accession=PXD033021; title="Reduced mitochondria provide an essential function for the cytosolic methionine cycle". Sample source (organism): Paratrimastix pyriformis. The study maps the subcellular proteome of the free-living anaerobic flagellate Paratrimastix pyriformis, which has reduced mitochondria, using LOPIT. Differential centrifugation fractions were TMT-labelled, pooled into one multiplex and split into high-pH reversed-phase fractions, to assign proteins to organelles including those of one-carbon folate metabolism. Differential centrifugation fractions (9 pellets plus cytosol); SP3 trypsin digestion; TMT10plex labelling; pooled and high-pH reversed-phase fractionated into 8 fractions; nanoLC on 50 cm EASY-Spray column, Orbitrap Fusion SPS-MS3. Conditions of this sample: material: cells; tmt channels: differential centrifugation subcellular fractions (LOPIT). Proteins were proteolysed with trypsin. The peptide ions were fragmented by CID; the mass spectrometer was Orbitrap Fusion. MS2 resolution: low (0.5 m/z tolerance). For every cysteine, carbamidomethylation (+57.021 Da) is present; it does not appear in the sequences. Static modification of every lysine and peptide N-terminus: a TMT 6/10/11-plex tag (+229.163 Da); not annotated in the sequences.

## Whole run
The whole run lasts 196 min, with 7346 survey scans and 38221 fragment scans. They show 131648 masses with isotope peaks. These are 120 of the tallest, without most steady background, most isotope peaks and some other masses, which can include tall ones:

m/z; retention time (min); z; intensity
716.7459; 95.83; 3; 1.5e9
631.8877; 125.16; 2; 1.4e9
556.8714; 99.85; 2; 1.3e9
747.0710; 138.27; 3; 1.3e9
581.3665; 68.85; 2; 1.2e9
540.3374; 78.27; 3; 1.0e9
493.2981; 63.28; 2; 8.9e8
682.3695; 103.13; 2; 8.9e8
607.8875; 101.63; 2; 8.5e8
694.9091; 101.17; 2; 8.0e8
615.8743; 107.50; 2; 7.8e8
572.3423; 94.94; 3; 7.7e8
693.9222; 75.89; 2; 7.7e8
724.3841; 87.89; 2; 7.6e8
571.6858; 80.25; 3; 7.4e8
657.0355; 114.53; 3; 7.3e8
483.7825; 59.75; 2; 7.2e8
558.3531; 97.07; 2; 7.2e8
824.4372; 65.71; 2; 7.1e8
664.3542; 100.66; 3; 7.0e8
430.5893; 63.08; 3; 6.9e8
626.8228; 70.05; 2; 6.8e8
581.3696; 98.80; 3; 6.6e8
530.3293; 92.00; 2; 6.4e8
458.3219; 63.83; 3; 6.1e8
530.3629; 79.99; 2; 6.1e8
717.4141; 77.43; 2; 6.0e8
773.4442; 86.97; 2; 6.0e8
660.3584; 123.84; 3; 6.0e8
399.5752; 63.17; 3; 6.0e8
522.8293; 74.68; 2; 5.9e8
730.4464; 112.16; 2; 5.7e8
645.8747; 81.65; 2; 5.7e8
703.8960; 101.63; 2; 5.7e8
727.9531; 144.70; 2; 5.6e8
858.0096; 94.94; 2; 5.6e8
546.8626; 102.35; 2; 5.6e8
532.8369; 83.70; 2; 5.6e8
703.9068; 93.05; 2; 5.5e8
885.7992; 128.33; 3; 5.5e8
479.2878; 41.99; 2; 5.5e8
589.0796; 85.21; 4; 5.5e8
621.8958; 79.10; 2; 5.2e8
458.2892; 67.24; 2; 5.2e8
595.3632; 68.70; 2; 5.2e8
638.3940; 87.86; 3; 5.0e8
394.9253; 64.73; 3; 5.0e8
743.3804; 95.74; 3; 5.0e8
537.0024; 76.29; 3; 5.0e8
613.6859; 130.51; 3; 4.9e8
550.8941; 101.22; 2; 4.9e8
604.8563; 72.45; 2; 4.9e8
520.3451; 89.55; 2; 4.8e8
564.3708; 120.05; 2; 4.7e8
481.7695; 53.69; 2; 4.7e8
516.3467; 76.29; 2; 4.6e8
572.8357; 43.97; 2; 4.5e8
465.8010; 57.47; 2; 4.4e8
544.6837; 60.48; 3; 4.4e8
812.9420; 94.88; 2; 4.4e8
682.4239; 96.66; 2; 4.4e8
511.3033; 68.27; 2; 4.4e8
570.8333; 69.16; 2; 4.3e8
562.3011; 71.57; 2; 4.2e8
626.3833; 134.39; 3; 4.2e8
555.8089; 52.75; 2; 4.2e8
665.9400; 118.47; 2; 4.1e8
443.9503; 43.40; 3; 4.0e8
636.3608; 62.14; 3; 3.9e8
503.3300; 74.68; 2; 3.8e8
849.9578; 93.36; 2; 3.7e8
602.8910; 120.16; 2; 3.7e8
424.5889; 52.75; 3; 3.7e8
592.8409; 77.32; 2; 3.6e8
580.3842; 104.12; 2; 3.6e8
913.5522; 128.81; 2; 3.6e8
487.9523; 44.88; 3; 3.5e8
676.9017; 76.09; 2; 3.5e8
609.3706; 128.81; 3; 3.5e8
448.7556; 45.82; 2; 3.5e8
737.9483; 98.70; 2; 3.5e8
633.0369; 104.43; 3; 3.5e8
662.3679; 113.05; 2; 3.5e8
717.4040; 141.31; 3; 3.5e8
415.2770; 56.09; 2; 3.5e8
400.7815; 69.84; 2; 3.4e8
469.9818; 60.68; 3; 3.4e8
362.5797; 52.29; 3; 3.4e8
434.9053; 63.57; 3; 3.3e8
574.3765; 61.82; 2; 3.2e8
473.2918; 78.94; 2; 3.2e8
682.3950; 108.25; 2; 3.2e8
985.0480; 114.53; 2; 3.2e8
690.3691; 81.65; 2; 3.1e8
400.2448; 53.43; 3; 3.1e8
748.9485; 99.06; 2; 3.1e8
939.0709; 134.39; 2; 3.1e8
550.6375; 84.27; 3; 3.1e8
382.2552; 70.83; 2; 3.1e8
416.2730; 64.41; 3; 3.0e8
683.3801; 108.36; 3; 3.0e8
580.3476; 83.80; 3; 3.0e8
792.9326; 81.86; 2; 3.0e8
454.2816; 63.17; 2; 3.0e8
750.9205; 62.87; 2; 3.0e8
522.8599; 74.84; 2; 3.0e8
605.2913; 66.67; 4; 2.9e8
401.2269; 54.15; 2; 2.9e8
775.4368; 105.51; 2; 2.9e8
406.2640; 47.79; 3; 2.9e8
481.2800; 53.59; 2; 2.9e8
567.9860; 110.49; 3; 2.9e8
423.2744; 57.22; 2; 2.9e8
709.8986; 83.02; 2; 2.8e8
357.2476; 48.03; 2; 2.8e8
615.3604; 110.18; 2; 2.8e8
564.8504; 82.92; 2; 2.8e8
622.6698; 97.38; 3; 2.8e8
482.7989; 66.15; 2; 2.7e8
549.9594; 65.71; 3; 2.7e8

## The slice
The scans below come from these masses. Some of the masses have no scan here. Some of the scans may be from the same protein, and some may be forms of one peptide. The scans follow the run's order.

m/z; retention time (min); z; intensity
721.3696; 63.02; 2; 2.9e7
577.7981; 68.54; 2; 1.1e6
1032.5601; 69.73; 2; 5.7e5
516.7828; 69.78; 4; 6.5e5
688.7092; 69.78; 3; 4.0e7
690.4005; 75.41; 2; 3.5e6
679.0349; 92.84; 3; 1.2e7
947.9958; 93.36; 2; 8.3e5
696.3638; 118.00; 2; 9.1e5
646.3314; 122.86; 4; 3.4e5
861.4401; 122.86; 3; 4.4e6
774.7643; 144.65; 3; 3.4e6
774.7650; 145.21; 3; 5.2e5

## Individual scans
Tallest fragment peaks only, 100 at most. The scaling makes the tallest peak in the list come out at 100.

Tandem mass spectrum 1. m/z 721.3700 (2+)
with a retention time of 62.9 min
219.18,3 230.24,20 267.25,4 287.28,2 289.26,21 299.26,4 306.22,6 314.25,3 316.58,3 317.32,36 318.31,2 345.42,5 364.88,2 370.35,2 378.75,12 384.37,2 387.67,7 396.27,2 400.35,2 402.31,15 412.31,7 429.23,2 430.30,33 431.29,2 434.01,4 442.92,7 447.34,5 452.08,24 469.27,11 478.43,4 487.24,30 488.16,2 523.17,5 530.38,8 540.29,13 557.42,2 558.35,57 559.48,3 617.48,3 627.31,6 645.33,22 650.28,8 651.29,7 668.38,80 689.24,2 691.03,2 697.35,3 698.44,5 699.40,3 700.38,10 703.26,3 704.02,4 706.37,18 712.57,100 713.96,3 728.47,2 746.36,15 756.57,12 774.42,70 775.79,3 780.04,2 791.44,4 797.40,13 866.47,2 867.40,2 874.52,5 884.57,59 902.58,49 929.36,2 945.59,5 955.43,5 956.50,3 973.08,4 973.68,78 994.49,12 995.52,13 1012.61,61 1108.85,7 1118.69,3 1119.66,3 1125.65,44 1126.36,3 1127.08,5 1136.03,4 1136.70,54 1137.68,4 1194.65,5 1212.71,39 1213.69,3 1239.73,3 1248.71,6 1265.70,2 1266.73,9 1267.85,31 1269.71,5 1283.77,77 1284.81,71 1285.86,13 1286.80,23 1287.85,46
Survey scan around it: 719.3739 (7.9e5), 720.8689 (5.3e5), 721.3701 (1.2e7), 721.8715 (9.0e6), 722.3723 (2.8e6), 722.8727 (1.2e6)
Peptide call: SIQSEQAYMR (confidence 0.99)
Peak labels: a1 or y2-NH3 289.26 | y2 306.22 | b1 317.32 | a2 402.31 | b2-H2O 412.31 | b2 430.30 | b2 isotope 431.29 | y3 469.27 | a3 530.38 | y4 540.29 | b3 558.35 | b3 isotope 559.48 | a4 617.48 | b4 645.33 | y5 668.38 | precursor-H2O 2+ 712.57 | b5-H2O 756.57 | b5 774.42 | y6 797.40 | y7-H2O 866.47 | y7 884.57 | b6 902.58 | a7 945.59 | b7 973.68 | y8-H2O 994.49 | y8-NH3 995.52 | y8 1012.61 | b8-H2O 1118.69 | b8-NH3 1119.66 | y9 1125.65 | b8 1136.70 | b8 isotope 1137.68 | a9 1239.73 | b9 1267.85

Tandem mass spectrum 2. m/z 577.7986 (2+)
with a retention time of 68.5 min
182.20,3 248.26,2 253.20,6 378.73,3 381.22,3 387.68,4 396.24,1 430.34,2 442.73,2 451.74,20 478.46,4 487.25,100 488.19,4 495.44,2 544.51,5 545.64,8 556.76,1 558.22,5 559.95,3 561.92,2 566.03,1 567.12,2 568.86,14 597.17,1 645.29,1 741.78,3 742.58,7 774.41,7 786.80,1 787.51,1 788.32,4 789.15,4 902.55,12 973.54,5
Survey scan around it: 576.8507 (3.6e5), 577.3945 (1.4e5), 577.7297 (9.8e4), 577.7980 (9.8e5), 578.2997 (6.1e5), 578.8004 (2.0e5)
Relative to scan 1, this peptide measures about 287.14 Da lighter. The peaks in common include scan 1's b2, b5, b6 and b7. Moved by the same mass: scan 1's y3 to 182.20 (y1 here), y4 to 253.20 (y2 here), y5 to 381.22 (y3 here).
Peptide call: SIQSEQAY (confidence 0.99)
Peak labels: y1 182.20 | y2 253.20 | y3 381.22 | b2 430.34 | precursor-H2O 2+ 568.86 | b5 774.41 | b6 902.55 | b7 973.54

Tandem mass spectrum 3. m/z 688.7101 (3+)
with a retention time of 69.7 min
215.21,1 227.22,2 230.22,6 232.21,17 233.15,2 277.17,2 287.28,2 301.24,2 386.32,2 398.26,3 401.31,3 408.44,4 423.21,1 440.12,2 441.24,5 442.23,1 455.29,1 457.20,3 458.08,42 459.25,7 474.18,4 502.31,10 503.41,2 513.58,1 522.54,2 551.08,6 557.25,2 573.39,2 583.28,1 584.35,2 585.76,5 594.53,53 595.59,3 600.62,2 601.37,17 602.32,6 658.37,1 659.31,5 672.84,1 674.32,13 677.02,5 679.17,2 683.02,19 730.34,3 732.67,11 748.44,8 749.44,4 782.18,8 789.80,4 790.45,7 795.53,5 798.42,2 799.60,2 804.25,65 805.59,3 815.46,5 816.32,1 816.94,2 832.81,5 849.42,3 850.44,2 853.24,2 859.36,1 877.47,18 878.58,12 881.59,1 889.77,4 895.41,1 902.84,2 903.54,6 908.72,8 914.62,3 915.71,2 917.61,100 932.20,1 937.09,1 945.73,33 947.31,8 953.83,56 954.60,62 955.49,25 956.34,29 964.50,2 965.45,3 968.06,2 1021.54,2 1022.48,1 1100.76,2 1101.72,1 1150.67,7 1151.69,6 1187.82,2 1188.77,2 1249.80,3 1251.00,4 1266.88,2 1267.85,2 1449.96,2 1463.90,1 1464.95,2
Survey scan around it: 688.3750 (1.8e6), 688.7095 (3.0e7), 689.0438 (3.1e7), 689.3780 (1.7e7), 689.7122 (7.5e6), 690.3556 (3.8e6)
Peptide call: GNTVFESGEVKPEGR (confidence 0.99)
Peak labels: y2 232.21 | b2 401.31 | y5 2+ 408.44 | y4-NH3 441.24 | y4-NH3 isotope 442.23 | y4 or y6 2+ 458.08 | b3 502.31 | b3 isotope 503.41 | y7 2+ 522.54 | y8 2+ 551.08 | a4 573.39 | y9 2+ 594.53 | b4 601.37 | b4 isotope 602.32 | precursor-H2O 3+ 683.02 | b5-H2O 730.34 | y11 2+ 732.67 | b5 748.44 | b5 isotope 749.44 | y12 2+ 782.18 | b11 2+ 804.25 | y5 815.46 | y5 isotope 816.32 | b6 877.47 | b6 isotope 878.58 | y6 914.62 | y6 isotope 915.71 | b14 2+ 945.73 | b7 964.50 | b8 1021.54 | b8 isotope 1022.48 | b9 1150.67 | b9 isotope 1151.69 | y9 1187.82 | b10 1249.80

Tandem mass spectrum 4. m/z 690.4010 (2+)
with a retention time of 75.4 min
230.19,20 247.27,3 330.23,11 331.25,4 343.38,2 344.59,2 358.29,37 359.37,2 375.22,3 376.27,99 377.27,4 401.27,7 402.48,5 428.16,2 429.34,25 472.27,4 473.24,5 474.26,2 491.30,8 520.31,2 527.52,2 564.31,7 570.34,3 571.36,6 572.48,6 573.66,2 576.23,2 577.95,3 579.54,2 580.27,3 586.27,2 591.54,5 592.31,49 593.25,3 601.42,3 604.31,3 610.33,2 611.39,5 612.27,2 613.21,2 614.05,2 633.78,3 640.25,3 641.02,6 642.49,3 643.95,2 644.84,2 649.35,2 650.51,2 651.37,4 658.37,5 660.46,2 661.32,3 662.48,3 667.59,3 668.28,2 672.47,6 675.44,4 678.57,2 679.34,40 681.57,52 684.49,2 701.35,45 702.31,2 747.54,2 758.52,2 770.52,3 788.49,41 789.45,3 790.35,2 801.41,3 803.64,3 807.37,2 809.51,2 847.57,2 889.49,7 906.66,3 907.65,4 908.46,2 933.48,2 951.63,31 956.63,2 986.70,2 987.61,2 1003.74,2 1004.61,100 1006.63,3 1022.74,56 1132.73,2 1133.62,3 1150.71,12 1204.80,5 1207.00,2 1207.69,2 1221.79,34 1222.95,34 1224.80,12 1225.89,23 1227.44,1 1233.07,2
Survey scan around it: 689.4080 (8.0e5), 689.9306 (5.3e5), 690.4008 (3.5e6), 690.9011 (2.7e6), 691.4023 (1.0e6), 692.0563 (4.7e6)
Peptide call: QAYSPLDK (confidence 0.99)
Peak labels: a1 330.23 | b1 or y1-H2O 358.29 | y1 376.27 | y1 isotope 377.27 | a2 401.27 | b2 429.34 | y2-H2O 473.24 | y2 491.30 | a3 564.31 | b3 592.31 | b3 isotope 593.25 | y3 604.31 | a4 651.37 | b4-H2O 661.32 | b4 679.34 | precursor-H2O 2+ 681.57 | y4 701.35 | y4 isotope 702.31 | y5-H2O 770.52 | y5 788.49 | y5 isotope 789.45 | b6 889.49 | y6 951.63 | b7 1004.61 | y7 1022.74

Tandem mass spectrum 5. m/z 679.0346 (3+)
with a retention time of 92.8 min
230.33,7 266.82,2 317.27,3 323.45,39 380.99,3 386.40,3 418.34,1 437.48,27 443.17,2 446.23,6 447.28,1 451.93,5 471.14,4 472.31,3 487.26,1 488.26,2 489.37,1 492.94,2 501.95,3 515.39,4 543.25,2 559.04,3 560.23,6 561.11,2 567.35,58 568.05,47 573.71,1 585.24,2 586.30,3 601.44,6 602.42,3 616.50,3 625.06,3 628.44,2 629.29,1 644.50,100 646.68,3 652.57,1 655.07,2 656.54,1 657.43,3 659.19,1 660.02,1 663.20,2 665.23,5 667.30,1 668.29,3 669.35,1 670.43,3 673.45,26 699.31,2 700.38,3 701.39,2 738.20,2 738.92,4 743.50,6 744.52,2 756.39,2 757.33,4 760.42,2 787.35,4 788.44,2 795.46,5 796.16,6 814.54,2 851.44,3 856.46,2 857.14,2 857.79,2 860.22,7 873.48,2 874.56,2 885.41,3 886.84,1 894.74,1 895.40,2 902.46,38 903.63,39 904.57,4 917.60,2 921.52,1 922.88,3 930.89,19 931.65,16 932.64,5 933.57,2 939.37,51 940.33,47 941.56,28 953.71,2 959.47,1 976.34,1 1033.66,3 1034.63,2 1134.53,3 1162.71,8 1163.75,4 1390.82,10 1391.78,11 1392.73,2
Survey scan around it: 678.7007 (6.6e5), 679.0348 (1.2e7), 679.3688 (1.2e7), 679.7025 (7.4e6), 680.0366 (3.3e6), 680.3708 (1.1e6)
Peptide call: SENLNDMELDLKR (confidence 0.99)
Peak labels: b1 317.27 | y3 2+ 323.45 | y5 2+ 437.48 | b2 446.23 | b2 isotope 447.28 | b6 2+ 451.93 | y6 2+ 501.95 | y2-NH3 515.39 | b3 560.23 | b3 isotope 561.11 | y7 2+ 567.35 | y8 2+ 625.06 | y3-NH3 628.44 | y4 760.42 | b5 787.35 | b5 isotope 788.44 | y11 2+ 795.46 | y12 2+ 860.22 | y5 873.48 | b6 902.46 | b12 2+ 930.89 | b7 1033.66 | b7 isotope 1034.63 | b8 1162.71 | b8 isotope 1163.75 | b10 1390.82

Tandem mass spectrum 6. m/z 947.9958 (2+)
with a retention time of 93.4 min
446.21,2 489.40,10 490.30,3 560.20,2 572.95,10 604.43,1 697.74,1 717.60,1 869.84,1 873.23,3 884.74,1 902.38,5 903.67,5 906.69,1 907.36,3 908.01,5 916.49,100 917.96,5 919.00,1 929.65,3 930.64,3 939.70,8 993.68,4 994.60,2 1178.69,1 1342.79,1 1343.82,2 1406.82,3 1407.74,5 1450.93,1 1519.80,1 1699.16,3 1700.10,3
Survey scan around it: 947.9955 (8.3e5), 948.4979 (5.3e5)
Peptide call: SENLNDM[+15.9949]ELDLK (confidence 0.90)
Peak labels: y2 489.40 | y2 isotope 490.30 | y3 604.43 | y4 717.60 | b6 902.38 | y6 993.68 | y6 isotope 994.60 | b10 1406.82 | b11 1519.80

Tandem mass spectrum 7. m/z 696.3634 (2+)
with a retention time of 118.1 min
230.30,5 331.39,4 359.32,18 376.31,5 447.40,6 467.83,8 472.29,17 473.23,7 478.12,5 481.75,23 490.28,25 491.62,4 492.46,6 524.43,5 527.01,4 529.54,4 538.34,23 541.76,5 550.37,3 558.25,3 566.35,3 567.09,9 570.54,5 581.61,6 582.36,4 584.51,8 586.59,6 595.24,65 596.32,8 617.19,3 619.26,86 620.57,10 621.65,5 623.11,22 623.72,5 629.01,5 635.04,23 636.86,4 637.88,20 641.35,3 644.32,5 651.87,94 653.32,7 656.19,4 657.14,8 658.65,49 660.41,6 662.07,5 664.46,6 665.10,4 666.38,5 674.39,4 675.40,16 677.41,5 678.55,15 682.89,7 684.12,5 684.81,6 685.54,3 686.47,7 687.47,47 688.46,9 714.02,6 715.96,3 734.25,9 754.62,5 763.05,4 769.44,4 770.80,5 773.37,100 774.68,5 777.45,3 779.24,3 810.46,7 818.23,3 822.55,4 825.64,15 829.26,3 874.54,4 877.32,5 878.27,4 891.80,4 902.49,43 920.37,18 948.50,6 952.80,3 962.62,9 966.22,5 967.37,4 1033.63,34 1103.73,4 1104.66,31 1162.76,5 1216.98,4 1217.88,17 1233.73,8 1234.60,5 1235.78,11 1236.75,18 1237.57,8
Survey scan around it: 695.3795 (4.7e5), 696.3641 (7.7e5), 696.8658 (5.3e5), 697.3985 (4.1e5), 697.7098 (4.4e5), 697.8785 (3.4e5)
Peptide call: ELWDEMALR (confidence 0.99)
Peak labels: a1 331.39 | y3 or b1 359.32 | b2 472.29 | b2 isotope 473.23 | y4 490.28 | y5 619.26 | b3 658.65 | precursor-H2O 2+ 687.47 | y6 734.25 | b4 773.37 | b5 902.49 | y7 920.37 | y8 1033.63 | b7 1104.66 | b8 1217.88

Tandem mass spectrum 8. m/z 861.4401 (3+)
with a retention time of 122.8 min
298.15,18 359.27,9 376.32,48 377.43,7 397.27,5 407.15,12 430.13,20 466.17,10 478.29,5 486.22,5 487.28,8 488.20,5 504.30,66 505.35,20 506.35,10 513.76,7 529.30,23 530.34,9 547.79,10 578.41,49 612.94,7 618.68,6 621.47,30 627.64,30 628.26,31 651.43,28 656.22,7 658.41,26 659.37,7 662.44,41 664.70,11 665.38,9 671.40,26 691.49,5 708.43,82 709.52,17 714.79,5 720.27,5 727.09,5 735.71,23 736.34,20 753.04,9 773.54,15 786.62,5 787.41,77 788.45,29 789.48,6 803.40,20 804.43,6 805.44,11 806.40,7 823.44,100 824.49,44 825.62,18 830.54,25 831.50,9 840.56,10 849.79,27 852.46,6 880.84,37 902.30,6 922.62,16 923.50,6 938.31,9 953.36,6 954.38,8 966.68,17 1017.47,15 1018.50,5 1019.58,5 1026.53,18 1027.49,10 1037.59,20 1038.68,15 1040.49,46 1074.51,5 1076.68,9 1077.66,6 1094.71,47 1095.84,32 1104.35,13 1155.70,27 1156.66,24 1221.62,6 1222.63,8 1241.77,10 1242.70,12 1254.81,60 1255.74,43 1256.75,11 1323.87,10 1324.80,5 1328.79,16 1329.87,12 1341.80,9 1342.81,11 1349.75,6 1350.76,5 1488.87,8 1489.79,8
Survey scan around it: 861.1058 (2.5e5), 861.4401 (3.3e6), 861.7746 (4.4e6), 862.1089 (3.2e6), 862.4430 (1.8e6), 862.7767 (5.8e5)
Peptide call: EAVEEAPAEVSFGDVDGFQK (confidence 0.99)
Peak labels: b1 359.27 | y1 376.32 | y1 isotope 377.43 | y2 504.30 | y2 isotope 505.35 | b3 529.30 | b3 isotope 530.34 | y8 2+ 547.79 | b9 2+ 578.41 | y9 2+ 621.47 | b10 2+ 628.26 | y3 651.43 | b4 658.41 | b4 isotope 659.37 | b11-H2O 2+ 662.44 | b11 2+ 671.40 | y4-NH3 691.49 | y4 708.43 | y4 isotope 709.52 | b13 2+ 773.54 | b5 787.41 | b5 isotope 788.45 | y5-H2O or y13-H2O 2+ 805.44 | y5 823.44 | y5 isotope 824.49 | b15 2+ 880.84 | y6 922.62 | y6 isotope 923.50 | b16 2+ 938.31 | b17 2+ 966.68 | y7-H2O 1019.58 | b8 1026.53 | y7 1037.59 | y7 isotope 1038.68 | b18 2+ 1040.49 | y8 1094.71 | y8 isotope 1095.84 | b19 2+ or y19-NH3 2+ 1104.35 | b9 1155.70 | b9 isotope 1156.66 | y9 1241.77 | b10 1254.81 | b10 isotope 1255.74 | y10 1328.79 | y10 isotope 1329.87 | b11 1341.80 | b12 1488.87 | b12 isotope 1489.79

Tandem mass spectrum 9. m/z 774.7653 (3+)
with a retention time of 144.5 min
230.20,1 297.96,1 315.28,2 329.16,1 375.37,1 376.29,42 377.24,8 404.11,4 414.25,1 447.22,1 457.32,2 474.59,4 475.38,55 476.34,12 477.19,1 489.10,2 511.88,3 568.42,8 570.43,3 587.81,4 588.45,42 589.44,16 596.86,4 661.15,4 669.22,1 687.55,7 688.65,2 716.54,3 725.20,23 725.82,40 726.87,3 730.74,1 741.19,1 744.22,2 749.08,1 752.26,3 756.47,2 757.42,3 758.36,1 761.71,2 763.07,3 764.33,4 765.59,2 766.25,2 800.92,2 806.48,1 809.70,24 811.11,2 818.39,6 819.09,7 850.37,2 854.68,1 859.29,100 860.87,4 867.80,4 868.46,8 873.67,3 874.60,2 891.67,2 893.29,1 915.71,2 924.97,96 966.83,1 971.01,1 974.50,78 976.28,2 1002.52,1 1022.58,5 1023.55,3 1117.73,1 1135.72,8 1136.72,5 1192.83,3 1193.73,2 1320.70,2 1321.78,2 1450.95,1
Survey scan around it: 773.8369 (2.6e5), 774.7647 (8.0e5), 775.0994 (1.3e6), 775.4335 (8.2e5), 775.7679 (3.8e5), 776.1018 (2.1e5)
Peptide call: VCFQEELGQEVSVLVK (confidence 0.99)
Peak labels: y1 376.29 | y1 isotope 377.24 | y2-H2O 457.32 | y2 475.38 | y2 isotope 476.34 | b7 2+ 568.42 | y3-H2O 570.43 | b8-H2O 2+ 587.81 | y3 588.45 | y3 isotope 589.44 | b8 2+ 596.86 | y4 687.55 | y4 isotope 688.65 | b10-H2O 2+ 716.54 | b10 2+ 725.82 | y5-H2O 756.47 | b4 764.33 | b12-H2O 2+ 809.70 | b12 2+ 818.39 | b13-H2O 2+ 859.29 | y6 873.67 | y6 isotope 874.60 | b14-H2O 2+ 915.71 | b14 2+ 924.97 | b15 2+ 974.50 | b6 1022.58 | b6 isotope 1023.55 | b7 1135.72 | b7 isotope 1136.72 | b9 1320.70 | b9 isotope 1321.78

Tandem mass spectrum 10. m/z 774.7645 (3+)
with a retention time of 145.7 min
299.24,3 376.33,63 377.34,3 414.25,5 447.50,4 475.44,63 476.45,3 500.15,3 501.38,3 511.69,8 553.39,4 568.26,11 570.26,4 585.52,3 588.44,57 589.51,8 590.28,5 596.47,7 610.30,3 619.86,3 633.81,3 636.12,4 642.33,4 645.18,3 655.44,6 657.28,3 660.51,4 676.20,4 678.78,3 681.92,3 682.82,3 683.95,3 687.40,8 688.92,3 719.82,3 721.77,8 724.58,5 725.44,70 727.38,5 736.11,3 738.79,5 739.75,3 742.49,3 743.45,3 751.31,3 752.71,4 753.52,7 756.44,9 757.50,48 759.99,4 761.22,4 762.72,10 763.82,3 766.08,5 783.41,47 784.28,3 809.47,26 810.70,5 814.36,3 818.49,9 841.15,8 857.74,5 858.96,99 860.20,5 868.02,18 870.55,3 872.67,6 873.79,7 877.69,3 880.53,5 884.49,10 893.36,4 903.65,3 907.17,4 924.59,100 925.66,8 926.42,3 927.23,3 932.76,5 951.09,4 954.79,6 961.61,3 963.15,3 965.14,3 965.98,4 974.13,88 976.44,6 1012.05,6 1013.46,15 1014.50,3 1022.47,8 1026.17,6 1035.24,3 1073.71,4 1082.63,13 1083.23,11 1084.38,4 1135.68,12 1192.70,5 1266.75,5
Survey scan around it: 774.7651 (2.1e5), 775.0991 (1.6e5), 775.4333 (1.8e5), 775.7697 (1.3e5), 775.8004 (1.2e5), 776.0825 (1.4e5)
The same precursor as scan 9. Shared peaks include scan 9's b10 2+, b12 2+, b14 2+, b15 2+, y1, y2, y3 and y6.
Peptide call: VCFQEELGQEVSVLVK (confidence 0.99)
Peak labels: y1 376.33 | y1 isotope 377.34 | y2 475.44 | y2 isotope 476.45 | b7 2+ 568.26 | y3 588.44 | y3 isotope 589.51 | b10 2+ 725.44 | y5-H2O 756.44 | y5-NH3 757.50 | b12-H2O 2+ 809.47 | b12 2+ 818.49 | b13-H2O 2+ 858.96 | b13 2+ 868.02 | y6 873.79 | b5 893.36 | b14 2+ 924.59 | b15 2+ 974.13 | b6 1022.47 | b7 1135.68 | b8 1192.70

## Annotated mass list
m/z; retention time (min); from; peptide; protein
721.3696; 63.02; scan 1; SIQSEQAYMR; Glycoprotein 25l (A0ABQ8UWD0)
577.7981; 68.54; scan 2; SIQSEQAY; Glycoprotein 25l (A0ABQ8UWD0)
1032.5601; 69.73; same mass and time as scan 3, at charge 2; GNTVFESGEVKPEGR; Glycoprotein 25l (A0ABQ8UWD0)
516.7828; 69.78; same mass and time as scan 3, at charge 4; GNTVFESGEVKPEGR; Glycoprotein 25l (A0ABQ8UWD0)
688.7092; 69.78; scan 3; GNTVFESGEVKPEGR; Glycoprotein 25l (A0ABQ8UWD0)
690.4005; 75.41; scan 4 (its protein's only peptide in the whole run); QAYSPLDK; Thioesterase domain-containing protein (A0ABQ8UK38) (rests on one peptide)
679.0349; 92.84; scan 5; SENLNDMELDLKR; Glycoprotein 25l (A0ABQ8UWD0)
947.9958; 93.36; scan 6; SENLNDM[+15.9949]ELDLK; Glycoprotein 25l (A0ABQ8UWD0)
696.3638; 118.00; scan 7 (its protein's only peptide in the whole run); ELWDEMALR; Fungal-type protein kinase domain-containing protein (A0ABQ8U371) (rests on one peptide)
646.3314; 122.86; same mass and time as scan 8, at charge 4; EAVEEAPAEVSFGDVDGFQK; Wiskott-Aldrich syndrome protein (A0ABQ8UJ31)
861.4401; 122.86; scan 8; EAVEEAPAEVSFGDVDGFQK; Wiskott-Aldrich syndrome protein (A0ABQ8UJ31)
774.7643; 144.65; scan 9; VCFQEELGQEVSVLVK; Glycoprotein 25l (A0ABQ8UWD0)
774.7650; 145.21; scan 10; VCFQEELGQEVSVLVK; Glycoprotein 25l (A0ABQ8UWD0)

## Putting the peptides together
- Scans 1, 2, 3, 5, 6, 9 and 10: 6 peptides of Glycoprotein 25l (PAPYR_1553, A0ABQ8UWD0). These scans cover residues 28-43, 70-84, 130-142 and 149-158 of its 207 residues.